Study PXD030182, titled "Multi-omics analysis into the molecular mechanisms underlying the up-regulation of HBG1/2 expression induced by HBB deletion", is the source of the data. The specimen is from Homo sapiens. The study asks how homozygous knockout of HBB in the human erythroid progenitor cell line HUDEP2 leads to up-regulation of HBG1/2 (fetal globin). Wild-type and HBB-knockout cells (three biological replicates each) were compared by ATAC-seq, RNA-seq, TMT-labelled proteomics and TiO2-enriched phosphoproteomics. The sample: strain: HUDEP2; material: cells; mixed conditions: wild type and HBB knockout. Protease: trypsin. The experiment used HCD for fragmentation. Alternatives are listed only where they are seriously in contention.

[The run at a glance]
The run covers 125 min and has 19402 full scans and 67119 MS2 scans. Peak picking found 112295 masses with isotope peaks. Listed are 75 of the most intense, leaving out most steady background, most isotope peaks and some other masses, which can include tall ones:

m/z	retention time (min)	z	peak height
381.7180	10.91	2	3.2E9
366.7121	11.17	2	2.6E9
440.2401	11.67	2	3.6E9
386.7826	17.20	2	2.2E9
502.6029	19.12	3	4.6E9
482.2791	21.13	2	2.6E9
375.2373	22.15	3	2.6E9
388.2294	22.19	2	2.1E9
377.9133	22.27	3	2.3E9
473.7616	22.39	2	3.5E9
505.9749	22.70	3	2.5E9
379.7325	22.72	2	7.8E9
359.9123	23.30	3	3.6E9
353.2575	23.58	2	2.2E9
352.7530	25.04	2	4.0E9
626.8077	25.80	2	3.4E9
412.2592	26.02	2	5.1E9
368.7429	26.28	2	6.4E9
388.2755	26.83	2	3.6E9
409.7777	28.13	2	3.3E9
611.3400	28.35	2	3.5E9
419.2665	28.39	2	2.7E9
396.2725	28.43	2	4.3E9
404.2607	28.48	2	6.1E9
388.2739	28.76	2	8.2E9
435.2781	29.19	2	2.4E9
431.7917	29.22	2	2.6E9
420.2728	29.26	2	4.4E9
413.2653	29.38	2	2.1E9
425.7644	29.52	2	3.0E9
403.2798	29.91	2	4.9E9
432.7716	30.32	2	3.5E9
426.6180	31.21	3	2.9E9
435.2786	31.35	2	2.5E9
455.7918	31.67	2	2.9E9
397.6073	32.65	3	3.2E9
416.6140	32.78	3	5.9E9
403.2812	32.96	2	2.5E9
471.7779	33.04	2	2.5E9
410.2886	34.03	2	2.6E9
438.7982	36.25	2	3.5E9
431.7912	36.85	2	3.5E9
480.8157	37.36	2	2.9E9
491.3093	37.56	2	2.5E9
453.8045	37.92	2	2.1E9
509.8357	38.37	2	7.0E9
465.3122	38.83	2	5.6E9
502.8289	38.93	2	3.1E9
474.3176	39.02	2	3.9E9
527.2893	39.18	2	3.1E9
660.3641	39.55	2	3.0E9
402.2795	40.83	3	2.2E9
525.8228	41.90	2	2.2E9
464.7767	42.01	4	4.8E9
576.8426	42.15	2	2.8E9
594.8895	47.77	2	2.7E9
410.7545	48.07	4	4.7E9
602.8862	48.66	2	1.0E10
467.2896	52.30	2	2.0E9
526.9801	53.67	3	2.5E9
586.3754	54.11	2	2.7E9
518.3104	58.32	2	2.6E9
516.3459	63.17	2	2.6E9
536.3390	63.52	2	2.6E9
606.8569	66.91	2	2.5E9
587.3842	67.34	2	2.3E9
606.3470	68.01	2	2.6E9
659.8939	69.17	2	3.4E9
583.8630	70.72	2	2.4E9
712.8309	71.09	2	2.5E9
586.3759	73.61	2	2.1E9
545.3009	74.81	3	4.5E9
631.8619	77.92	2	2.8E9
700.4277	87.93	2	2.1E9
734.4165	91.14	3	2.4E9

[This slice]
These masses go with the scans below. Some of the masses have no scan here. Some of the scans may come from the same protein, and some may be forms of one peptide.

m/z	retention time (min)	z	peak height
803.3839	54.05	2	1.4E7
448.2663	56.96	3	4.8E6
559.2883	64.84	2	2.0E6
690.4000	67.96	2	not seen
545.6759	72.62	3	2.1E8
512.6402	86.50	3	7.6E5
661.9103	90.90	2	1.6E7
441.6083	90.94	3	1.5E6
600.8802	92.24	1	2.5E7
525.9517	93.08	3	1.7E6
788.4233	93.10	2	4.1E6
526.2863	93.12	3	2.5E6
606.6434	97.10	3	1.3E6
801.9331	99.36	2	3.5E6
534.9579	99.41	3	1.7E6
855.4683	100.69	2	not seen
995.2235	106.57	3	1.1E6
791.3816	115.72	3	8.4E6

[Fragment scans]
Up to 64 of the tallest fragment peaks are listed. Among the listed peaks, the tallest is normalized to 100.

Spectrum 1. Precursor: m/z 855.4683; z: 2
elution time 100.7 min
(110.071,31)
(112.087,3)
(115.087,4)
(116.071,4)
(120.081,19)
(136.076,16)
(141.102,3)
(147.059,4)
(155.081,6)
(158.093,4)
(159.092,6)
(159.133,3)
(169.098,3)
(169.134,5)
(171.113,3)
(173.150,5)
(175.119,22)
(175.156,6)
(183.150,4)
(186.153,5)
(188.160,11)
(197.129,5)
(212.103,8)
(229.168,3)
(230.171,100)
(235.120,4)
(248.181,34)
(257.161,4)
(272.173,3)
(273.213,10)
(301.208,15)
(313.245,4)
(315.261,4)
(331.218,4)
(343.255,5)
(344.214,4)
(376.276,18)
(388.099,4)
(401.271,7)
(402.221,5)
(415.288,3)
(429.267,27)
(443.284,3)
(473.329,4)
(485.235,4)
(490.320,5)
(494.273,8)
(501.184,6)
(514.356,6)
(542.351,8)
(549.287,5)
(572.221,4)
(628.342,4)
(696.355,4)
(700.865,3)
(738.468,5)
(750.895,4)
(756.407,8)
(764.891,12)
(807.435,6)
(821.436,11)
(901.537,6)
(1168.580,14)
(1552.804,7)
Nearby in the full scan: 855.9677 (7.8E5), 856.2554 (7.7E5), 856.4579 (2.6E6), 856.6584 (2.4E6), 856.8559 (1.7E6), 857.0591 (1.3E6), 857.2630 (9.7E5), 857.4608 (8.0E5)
Possible identities: {"(tmt)-AQIPVYWEGYVR": "confident, 99%"}
Annotation: Imm-R-NH3 = 112.087, Imm-Y = 136.076, y1-NH3 = 158.093, Imm-W = 159.092, y1 = 175.119, intact tag = 230.171, y2-NH3 = 257.161, a1 = 273.213, b1 = 301.208, a2 = 401.271, b2 = 429.267, y4 = 494.273, a3 = 514.356, b3 = 542.351, y11-H2O²⁺ = 696.355, b5 = 738.468, b6 = 901.537, y9 = 1168.580

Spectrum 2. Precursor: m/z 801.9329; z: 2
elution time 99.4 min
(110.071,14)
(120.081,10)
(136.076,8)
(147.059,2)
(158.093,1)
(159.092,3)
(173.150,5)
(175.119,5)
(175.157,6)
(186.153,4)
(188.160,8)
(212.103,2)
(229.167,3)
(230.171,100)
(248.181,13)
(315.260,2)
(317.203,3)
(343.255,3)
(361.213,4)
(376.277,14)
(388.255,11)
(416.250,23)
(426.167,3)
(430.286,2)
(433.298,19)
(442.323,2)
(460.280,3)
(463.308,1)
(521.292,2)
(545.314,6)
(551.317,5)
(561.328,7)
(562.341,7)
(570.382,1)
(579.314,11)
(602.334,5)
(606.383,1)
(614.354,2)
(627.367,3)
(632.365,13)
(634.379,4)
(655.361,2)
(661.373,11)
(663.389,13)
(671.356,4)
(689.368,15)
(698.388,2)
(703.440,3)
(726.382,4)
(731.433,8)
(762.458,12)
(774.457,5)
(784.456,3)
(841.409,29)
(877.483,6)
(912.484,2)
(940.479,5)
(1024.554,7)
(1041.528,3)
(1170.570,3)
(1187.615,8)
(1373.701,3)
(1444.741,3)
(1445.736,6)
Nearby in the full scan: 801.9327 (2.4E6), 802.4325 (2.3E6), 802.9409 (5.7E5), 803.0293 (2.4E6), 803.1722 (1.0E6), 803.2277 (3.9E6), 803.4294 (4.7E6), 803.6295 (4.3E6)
Possible identities: {"(tmt)-WYFDVTEGK(tmt)": "confident, 99%"}
Annotation: Imm-F = 120.081, Imm-Y = 136.076, Imm-W = 159.092, intact tag = 230.171, y1 = 376.277, a1 = 388.255, b1 = 416.250, internal-YFD = 426.167, y2 = 433.298, y3-NH3 = 545.314, a2 = 551.317, y3 = 562.341, b2 = 579.314, y4 = 663.389, a3 = 698.388, b3 = 726.382, y5 = 762.458, b4 = 841.409, y6 = 877.483, a5 = 912.484, b5 = 940.479, y7 = 1024.554, b6 = 1041.528, b7 = 1170.570, y8 = 1187.615

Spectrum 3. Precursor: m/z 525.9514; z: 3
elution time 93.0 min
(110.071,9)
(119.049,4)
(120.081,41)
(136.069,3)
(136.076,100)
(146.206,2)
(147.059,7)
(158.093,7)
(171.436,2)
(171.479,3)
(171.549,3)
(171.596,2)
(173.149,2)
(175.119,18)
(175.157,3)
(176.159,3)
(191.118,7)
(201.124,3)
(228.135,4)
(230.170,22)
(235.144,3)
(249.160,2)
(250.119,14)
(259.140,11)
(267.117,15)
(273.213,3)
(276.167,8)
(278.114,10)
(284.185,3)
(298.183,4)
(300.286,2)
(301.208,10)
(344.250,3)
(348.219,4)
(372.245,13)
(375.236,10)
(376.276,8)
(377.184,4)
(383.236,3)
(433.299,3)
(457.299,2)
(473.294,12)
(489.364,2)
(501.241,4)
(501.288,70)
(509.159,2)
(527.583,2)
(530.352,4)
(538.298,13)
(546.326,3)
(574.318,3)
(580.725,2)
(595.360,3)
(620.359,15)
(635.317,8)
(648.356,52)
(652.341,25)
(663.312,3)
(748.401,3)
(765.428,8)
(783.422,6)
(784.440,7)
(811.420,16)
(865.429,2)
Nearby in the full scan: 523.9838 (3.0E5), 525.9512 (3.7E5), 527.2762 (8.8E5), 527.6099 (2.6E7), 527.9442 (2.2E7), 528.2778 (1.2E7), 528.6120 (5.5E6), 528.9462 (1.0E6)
Possible identities: {"(tmt)-AAEFYINYVTR": "confident, 99%"}
Annotation: Imm-F = 120.081, Imm-Y = 136.076, y1-NH3 = 158.093, y1 = 175.119, internal-VT = 201.124, internal-IN = 228.135, intact tag = 230.170, internal-NY-CO = 250.119, y2-NH3 = 259.140, a1 = 273.213, y2 = 276.167, internal-NY = 278.114, b1 = 301.208, a2 = 344.250, b2 = 372.245, y3 = 375.236, internal-NYV = 377.184, a3 = 473.294, b3 = 501.288, y4 = 538.298, a4 = 620.359, y5-NH3 = 635.317, b4 = 648.356, y5 = 652.341, y6-NH3 = 748.401, y6 = 765.428, a5 = 783.422, b5 = 811.420

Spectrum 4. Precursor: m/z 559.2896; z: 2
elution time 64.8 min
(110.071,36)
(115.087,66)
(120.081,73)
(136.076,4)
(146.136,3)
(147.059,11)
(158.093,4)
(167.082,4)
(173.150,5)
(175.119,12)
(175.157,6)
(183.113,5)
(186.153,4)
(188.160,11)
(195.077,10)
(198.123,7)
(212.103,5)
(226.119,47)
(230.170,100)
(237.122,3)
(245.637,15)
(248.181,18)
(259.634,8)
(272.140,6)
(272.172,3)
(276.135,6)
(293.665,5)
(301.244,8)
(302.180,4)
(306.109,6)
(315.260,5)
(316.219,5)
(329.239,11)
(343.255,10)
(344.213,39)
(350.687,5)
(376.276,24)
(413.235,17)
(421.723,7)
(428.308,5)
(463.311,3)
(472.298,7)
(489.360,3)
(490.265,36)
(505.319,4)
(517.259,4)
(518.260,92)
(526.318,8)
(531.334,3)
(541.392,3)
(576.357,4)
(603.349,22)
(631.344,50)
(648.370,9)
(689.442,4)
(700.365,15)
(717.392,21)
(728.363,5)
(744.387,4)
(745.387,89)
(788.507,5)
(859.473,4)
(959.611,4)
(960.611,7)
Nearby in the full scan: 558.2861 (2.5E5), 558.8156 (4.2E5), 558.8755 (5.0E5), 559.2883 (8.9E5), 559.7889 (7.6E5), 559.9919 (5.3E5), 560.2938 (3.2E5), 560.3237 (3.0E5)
Possible identities: unidentified

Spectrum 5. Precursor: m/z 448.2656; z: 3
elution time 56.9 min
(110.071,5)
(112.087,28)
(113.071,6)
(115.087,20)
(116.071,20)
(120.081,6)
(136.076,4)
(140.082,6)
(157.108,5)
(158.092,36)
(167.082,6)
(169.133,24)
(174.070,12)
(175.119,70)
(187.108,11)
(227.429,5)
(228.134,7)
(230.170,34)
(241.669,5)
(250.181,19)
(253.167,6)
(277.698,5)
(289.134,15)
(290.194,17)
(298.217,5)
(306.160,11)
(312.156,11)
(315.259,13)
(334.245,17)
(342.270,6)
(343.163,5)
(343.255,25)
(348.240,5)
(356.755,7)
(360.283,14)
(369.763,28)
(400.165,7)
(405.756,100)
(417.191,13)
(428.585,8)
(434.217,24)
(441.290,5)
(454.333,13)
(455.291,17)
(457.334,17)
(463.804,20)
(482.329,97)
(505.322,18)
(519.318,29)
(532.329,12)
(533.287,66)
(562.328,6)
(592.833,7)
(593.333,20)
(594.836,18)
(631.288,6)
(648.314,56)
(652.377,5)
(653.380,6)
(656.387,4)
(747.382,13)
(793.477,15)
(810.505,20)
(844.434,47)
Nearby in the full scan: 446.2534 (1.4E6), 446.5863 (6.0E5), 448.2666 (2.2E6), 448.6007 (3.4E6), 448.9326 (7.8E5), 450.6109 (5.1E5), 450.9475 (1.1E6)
Possible identities: {"(tmt)-LRPVDVQMR": "confident, 99%"}
Annotation: Imm-R-NH3 = 112.087, y1-H2O = 157.108, y1-NH3 = 158.092, y1 = 175.119, internal-VQ = 228.134, intact tag = 230.170, b2-NH3²⁺ = 241.669, b2²⁺ = 250.181, y2-NH3 = 289.134, b3-NH3²⁺ = 290.194, y2 = 306.160, internal-PVD = 312.156, a1 = 315.259, internal-DVQ = 343.163, b1 = 343.255, b4²⁺ = 348.240, b5²⁺ = 405.756, y3-NH3 = 417.191, y3 = 434.217, b6²⁺ = 455.291, b2-NH3 = 482.329, b7²⁺ = 519.318, y4 = 533.287, y5-NH3 = 631.288, y5 = 648.314, y6 = 747.382, b5-NH3 = 793.477, b5 = 810.505, y7 = 844.434

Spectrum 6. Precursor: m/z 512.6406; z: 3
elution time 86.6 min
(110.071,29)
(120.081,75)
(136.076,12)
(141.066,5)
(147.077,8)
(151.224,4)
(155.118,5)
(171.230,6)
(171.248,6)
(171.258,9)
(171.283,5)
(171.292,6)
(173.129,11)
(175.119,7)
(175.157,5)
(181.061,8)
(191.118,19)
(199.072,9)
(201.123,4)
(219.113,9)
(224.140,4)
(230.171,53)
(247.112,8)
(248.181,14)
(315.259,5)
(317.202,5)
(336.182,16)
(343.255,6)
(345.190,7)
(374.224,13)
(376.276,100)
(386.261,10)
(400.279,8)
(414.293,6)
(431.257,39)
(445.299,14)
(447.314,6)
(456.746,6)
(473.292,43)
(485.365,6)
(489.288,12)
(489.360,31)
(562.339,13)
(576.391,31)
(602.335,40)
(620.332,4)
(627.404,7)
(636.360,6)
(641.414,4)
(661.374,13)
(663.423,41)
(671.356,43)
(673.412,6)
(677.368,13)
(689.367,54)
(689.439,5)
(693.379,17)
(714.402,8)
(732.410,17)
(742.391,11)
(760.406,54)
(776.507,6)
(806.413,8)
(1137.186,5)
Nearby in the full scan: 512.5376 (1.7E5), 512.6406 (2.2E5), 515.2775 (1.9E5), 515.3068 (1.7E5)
Possible identities: {"(tmt)-SGVESALSSLK(tmt)": "confident, 99%"}
Annotation: internal-LS-CO = 173.129, internal-LS = 201.123, intact tag = 230.171, b1 = 317.202, b2 = 374.224, y1 = 376.276, a3 = 445.299, b3 = 473.292, y2 = 489.360, y3 = 576.391, b4 = 602.335, a5 = 661.374, y4 = 663.423, b5-H2O = 671.356, b5 = 689.367, a6 = 732.410, b6-H2O = 742.391, b6 = 760.406, y5 = 776.507

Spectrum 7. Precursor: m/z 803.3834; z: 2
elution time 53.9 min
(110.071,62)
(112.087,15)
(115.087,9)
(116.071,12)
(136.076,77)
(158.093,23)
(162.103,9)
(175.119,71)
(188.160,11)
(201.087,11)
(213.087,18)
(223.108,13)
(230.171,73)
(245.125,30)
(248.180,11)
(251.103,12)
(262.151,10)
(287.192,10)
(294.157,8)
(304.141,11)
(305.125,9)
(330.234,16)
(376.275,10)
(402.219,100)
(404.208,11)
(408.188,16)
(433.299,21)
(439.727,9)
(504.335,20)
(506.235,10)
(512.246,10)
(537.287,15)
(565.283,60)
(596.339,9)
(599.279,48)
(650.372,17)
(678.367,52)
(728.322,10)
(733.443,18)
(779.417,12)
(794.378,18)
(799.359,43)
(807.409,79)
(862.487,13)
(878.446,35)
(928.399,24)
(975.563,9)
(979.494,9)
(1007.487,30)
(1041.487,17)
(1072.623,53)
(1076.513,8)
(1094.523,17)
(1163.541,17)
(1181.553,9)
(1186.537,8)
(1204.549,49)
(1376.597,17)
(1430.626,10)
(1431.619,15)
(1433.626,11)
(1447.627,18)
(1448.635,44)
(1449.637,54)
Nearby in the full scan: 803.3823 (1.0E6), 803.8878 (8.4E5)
Possible identities: {"(tmt)-GDYIEAESSYSR": "confident, 99%"}
Annotation: Imm-R-NH3 = 112.087, Imm-Y = 136.076, y1-NH3 = 158.093, y1 = 175.119, internal-EA = 201.087, internal-SY-CO = 223.108, intact tag = 230.171, y2-NH3 = 245.125, internal-SY = 251.103, y2 = 262.151, b1 = 287.192, b2 = 402.219, y3-NH3 = 408.188, y4 = 512.246, a3 = 537.287, b3 = 565.283, y5 = 599.279, a4 = 650.372, b4 = 678.367, y6 = 728.322, a5 = 779.417, parent-H2O²⁺ = 794.378, y7 = 799.359, b5 = 807.409, b6 = 878.446, y8 = 928.399, a7 = 979.494, b7 = 1007.487, y9 = 1041.487, b8-H2O = 1076.513, b8 = 1094.523, b9-H2O = 1163.541, b9 = 1181.553, y10-H2O = 1186.537, y10 = 1204.549

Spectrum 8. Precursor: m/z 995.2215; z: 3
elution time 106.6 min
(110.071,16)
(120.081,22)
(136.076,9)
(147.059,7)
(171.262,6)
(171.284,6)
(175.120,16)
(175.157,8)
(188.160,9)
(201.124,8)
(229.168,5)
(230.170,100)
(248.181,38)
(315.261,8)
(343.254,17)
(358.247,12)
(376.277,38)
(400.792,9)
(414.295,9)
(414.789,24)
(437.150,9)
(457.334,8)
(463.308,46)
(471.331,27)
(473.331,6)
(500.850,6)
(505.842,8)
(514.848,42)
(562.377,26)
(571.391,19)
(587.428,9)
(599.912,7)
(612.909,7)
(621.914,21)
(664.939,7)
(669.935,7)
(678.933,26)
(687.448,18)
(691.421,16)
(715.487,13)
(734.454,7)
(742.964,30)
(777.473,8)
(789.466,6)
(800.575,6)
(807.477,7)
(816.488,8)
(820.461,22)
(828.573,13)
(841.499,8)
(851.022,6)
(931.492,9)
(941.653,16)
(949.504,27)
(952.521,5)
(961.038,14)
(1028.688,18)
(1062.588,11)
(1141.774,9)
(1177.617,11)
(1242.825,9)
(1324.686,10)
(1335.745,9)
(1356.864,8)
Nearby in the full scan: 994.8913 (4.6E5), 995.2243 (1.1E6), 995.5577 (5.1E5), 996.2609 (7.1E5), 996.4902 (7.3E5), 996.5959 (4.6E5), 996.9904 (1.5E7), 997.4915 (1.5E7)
Possible identities: {"[+229.1629]-K[+229.1629]QLLSLTNQC[+71.0371]FDIEEEVSK[+229.1629] selected as M+1": "fairly confident, 90%"}
Annotation: Imm-F = 120.081, internal-LS = 201.124, intact tag = 230.170, b2²⁺ = 358.247, y1 = 376.277, b3²⁺ = 414.789, internal-C[+71.0371]FD = 437.150, y2 = 463.308, b4²⁺ = 471.331, b5-H2O²⁺ = 505.842, b5²⁺ = 514.848, y3 = 562.377, b6²⁺ = 571.391, b1 = 587.428, b7-H2O²⁺ = 612.909, b7²⁺ = 621.914, b8-H2O²⁺ = 669.935, b8²⁺ = 678.933, y4 = 691.421, b2 = 715.487, b9-NH3²⁺ = 734.454, b9²⁺ = 742.964, a3 = 800.575, y5 = 820.461, b3 = 828.573, y6-H2O = 931.492, b4 = 941.653, y6 = 949.504, b12-NH3²⁺ = 952.521, b12²⁺ = 961.038, b5 = 1028.688, y7 = 1062.588, b6 = 1141.774, y8 = 1177.617, b7 = 1242.825, y9 = 1324.686, b8 = 1356.864

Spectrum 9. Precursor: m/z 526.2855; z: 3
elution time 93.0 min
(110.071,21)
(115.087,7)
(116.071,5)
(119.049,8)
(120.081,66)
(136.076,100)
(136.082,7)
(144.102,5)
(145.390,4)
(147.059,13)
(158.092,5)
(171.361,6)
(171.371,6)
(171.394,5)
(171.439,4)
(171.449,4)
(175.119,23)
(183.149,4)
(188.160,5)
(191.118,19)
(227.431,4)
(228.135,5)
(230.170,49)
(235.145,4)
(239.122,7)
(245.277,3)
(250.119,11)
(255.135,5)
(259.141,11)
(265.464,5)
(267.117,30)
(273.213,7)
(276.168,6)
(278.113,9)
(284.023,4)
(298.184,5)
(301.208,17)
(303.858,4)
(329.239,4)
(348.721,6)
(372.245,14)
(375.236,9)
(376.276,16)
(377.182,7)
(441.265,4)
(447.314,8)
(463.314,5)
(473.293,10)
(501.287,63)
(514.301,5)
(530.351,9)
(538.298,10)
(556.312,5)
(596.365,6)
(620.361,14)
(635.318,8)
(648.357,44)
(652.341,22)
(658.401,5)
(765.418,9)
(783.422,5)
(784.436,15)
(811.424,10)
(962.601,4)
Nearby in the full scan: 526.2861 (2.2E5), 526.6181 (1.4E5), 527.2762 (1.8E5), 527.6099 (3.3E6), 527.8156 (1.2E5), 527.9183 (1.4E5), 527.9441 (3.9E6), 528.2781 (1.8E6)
Possible identities: {"(tmt)-AAEFYINYVTR selected as M+1": "confident, 99%"}
Annotation: Imm-F = 120.081, Imm-Y = 136.076, y1-NH3 = 158.092, y1 = 175.119, internal-IN = 228.135, intact tag = 230.170, internal-NY-CO = 250.119, y2-NH3 = 259.141, a1 = 273.213, y2 = 276.168, internal-NY = 278.113, b1 = 301.208, b2 = 372.245, y3 = 375.236, internal-NYV = 377.182, a3 = 473.293, b3 = 501.287, y4 = 538.298, a4 = 620.361, y5-NH3 = 635.318, b4 = 648.357, y5 = 652.341, a5 = 783.422, b5 = 811.424

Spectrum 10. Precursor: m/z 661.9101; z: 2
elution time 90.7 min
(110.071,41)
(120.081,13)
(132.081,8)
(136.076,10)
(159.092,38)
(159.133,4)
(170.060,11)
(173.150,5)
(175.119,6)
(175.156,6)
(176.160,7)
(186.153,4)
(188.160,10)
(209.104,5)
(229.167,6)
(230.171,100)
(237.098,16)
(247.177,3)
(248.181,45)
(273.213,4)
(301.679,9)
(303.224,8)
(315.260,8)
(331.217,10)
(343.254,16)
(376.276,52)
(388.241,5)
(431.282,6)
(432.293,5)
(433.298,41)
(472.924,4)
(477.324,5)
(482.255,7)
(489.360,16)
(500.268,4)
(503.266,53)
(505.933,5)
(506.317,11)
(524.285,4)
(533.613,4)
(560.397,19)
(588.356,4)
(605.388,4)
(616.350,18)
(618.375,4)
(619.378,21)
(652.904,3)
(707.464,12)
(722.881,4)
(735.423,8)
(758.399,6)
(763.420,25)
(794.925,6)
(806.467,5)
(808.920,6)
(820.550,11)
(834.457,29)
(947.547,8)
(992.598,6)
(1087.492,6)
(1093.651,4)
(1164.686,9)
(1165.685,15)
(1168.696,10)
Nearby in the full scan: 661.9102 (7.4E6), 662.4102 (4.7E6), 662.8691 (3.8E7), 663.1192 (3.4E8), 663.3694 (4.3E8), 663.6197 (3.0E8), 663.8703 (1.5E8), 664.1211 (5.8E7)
Possible identities: {"(tmt)-TGDLFAIK(tmt)": "confident, 99%"}
Annotation: Imm-F = 120.081, intact tag = 230.171, a1 = 303.224, b1 = 331.217, y1 = 376.276, b2 = 388.241, y2 = 489.360, b3 = 503.266, y3 = 560.397, a4 = 588.356, b4 = 616.350, parent-H2O²⁺ = 652.904, y4 = 707.464, a5 = 735.423, b5 = 763.420, a6 = 806.467, y5 = 820.550, b6 = 834.457, b7 = 947.547, y7 = 992.598

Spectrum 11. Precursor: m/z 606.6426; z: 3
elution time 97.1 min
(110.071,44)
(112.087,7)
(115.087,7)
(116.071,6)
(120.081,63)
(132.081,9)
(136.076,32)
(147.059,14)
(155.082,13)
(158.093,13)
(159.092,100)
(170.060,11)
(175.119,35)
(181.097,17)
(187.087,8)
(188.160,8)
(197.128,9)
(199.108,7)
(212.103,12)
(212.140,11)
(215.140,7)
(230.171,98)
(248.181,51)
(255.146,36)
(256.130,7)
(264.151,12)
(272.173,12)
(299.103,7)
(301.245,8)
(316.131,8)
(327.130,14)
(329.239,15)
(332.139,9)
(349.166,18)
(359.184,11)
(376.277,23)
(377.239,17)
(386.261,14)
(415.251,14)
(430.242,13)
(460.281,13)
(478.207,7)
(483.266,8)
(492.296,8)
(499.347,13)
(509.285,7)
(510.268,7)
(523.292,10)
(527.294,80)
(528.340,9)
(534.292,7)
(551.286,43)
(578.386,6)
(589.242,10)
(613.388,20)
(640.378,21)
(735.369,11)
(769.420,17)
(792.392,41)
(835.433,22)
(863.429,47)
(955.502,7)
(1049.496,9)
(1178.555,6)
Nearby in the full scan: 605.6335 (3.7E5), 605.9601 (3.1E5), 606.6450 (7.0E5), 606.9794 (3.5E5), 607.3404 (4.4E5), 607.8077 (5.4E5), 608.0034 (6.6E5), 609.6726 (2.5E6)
Possible identities: {"[+229.1629]-FC[+71.0371]PSGAWELPGTPR": "fairly confident, 90%"}
Annotation: Imm-R-NH3 = 112.087, Imm-F = 120.081, internal-PG = 155.082, y1-NH3 = 158.093, Imm-W = 159.092, y1 = 175.119, internal-TP-H2O = 181.097, internal-TP = 199.108, intact tag = 230.171, y2-NH3 = 255.146, internal-PGT = 256.130, y5²⁺ = 264.151, y2 = 272.173, internal-WE = 316.131, b1 = 377.239, y4 = 430.242, y5-H2O = 509.285, y5-NH3 = 510.268, a2 = 523.292, y5 = 527.294, b2 = 551.286, y6 = 640.378, b4 = 735.369, y7 = 769.420, b5 = 792.392, a6 = 835.433, b6 = 863.429, y8 = 955.502, b8 = 1178.555

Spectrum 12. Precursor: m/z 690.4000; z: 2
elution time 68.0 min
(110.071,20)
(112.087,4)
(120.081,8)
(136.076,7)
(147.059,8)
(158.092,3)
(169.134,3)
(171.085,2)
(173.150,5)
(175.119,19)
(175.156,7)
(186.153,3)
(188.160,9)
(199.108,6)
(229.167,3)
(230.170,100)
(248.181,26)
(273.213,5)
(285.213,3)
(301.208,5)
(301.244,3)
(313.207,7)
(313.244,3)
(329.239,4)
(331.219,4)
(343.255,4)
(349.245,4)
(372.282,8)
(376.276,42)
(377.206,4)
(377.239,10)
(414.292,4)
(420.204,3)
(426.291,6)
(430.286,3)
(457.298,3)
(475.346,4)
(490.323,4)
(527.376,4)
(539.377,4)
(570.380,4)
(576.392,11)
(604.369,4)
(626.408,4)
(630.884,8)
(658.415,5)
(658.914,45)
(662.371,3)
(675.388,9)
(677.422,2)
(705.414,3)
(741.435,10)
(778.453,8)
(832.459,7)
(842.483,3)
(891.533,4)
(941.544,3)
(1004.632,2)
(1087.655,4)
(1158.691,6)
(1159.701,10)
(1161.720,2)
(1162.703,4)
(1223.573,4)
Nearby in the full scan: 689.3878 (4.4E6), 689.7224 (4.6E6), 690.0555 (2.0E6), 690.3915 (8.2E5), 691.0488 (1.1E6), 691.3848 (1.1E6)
Possible identities: {"(tmt)-FLNTPSDK(tmt)": "leaning, 65%"}
Annotation: Imm-F = 120.081, intact tag = 230.170, a1 = 349.245, y1 = 376.276, b1 = 377.239, b2 = 490.323, b3 = 604.369, y4 = 675.388, a4 = 677.422, b4 = 705.414

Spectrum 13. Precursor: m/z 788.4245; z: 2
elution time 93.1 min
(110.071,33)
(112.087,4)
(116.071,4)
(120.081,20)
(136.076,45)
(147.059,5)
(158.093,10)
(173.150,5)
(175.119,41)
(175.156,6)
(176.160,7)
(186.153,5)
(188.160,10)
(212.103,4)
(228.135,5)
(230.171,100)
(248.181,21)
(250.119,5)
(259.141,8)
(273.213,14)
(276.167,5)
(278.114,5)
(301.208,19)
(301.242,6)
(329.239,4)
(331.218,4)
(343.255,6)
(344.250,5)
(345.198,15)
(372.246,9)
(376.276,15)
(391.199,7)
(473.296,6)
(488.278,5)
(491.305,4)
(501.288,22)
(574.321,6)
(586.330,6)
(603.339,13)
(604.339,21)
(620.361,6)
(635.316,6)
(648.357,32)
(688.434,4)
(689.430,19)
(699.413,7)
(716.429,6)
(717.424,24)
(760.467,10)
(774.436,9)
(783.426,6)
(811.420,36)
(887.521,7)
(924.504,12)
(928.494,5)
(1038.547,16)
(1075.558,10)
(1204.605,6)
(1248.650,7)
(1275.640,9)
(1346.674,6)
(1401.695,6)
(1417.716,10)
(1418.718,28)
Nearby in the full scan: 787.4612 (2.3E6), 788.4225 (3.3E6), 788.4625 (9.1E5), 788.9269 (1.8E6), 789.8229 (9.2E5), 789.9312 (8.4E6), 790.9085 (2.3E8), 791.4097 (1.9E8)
The same neutral mass as scan 3, in a different charge state and at about the same time. The peaks in common include scan 3's b1, b2, b3, b4, b5, y1 and y2.
Possible identities: {"(tmt)-AAEFYINYVTR": "confident, 99%"}
Annotation: Imm-R-NH3 = 112.087, Imm-F = 120.081, Imm-Y = 136.076, y1-NH3 = 158.093, y1 = 175.119, internal-IN = 228.135, intact tag = 230.171, internal-NY-CO = 250.119, y2-NH3 = 259.141, a1 = 273.213, y2 = 276.167, internal-NY = 278.114, b1 = 301.208, a2 = 344.250, b2 = 372.246, internal-YIN = 391.199, a3 = 473.296, b3 = 501.288, a4 = 620.361, y5-NH3 = 635.316, b4 = 648.357, a5 = 783.426, b5 = 811.420, b6 = 924.504, y7 = 928.494, b7 = 1038.547, y8 = 1075.558, y9 = 1204.605, y10 = 1275.640

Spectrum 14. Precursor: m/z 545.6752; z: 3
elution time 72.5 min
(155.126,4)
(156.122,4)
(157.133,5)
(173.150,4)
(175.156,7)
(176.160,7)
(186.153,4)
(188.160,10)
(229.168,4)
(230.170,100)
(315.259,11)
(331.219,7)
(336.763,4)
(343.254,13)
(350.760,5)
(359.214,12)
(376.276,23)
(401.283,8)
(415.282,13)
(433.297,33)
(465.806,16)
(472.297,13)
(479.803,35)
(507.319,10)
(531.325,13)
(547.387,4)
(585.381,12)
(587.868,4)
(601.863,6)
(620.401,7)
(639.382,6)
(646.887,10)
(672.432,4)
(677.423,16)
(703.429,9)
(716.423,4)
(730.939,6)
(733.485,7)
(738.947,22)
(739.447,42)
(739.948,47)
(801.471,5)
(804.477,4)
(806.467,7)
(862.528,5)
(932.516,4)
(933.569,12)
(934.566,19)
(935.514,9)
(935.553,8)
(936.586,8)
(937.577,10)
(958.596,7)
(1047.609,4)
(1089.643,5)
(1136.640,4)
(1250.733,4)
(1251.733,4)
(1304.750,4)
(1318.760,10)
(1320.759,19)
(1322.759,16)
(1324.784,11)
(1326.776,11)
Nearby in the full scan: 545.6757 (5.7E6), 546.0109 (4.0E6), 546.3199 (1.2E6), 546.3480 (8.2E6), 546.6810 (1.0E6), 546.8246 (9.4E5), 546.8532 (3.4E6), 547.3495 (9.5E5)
Possible identities: {"(tmt)-LK(tmt)EEMLGK(tmt)": "confident, 99%"}
Annotation: intact tag = 230.170, a1 = 315.259, b1 = 343.254, b2²⁺ = 350.760, y1 = 376.276, b3²⁺ = 415.282, y2 = 433.297, b4²⁺ = 479.803, b6²⁺ = 601.863, y7²⁺ = 646.887, y4 = 677.423, y5 = 806.467, y6 = 935.514, b4 = 958.596, b5 = 1089.643

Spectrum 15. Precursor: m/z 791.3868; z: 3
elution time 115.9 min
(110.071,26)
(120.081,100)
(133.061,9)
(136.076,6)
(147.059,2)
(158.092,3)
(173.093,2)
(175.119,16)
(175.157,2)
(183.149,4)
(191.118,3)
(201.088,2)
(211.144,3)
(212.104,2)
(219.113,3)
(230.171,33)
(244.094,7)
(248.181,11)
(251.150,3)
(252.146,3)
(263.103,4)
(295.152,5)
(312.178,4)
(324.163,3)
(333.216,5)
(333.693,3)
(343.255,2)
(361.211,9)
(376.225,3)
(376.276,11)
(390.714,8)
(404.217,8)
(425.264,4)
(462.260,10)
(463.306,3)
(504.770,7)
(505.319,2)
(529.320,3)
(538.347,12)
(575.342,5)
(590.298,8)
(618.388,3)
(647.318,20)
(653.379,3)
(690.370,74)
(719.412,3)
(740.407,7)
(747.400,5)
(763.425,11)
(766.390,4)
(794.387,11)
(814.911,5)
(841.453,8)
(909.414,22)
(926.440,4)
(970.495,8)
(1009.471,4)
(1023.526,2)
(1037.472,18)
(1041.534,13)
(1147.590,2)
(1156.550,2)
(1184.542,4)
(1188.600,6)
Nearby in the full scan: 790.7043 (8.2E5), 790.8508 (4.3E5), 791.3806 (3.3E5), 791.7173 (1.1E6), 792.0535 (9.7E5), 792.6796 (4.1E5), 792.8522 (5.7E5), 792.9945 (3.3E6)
Possible identities: {"[+229.1629]-C[+71.0371]WGFDQFFAETSDILHR": "fairly confident, 90%"}
Annotation: Imm-H = 110.071, Imm-F = 120.081, y1-NH3 = 158.092, internal-AE-CO = 173.093, y1 = 175.119, internal-FA-CO = 191.118, internal-AE = 201.088, internal-FA = 219.113, intact tag = 230.171, internal-DQ = 244.094, internal-LH = 251.150, internal-FD = 263.103, y2-NH3 = 295.152, y2 = 312.178, a1 = 376.225, b1 = 404.217, y3 = 425.264, y4 = 538.347, b2 = 590.298, b3 = 647.318, y5 = 653.379, y6 = 740.407, a4 = 766.390, b4 = 794.387, y7 = 841.453, b5 = 909.414, y8 = 970.495, y9-H2O = 1023.526, b6 = 1037.472, y9 = 1041.534, a7 = 1156.550, b7 = 1184.542, y10 = 1188.600

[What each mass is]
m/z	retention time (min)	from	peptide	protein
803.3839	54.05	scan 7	(tmt)-GDYIEAESSYSR	TTC1
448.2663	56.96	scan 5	(tmt)-LRPVDVQMR	TBK1
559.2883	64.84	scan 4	not assigned	-
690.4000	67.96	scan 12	(tmt)-FLNTPSDK(tmt) (uncertain)	TMEM70, if the peptide is right
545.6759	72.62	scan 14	(tmt)-LK(tmt)EEMLGK(tmt)	TTC1
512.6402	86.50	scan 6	(tmt)-SGVESALSSLK(tmt)	NSMCE2
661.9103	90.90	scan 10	(tmt)-TGDLFAIK(tmt)	TBK1
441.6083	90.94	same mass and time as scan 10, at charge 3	(tmt)-TGDLFAIK(tmt)	TBK1
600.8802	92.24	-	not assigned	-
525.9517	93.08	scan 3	(tmt)-AAEFYINYVTR	INTS10
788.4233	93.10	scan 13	(tmt)-AAEFYINYVTR	INTS10
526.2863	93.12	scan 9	(tmt)-AAEFYINYVTR selected as M+1	INTS10
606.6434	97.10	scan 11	[+229.1629]-FC[+71.0371]PSGAWELPGTPR	GTF3C2
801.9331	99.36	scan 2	(tmt)-WYFDVTEGK(tmt)	APP
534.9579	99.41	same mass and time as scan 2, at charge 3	(tmt)-WYFDVTEGK(tmt)	APP
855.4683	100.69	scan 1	(tmt)-AQIPVYWEGYVR	TMEM70
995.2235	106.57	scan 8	[+229.1629]-K[+229.1629]QLLSLTNQC[+71.0371]FDIEEEVSK[+229.1629] selected as M+1	TBK1
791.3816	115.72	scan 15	[+229.1629]-C[+71.0371]WGFDQFFAETSDILHR	TBK1

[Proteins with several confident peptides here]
- Scans 5, 8, 10 and 15: 4 peptides of Serine/threonine-protein kinase TBK1 (TBK1, Q9UHD2). These scans cover residues 31-38, 46-54, 292-308 and 628-646 of its 729 residues.
- Scans 7 and 14: 2 peptides of Tetratricopeptide repeat protein 1 (TTC1, Q99614). These scans cover residues 130-141 and 243-250 of its 292 residues.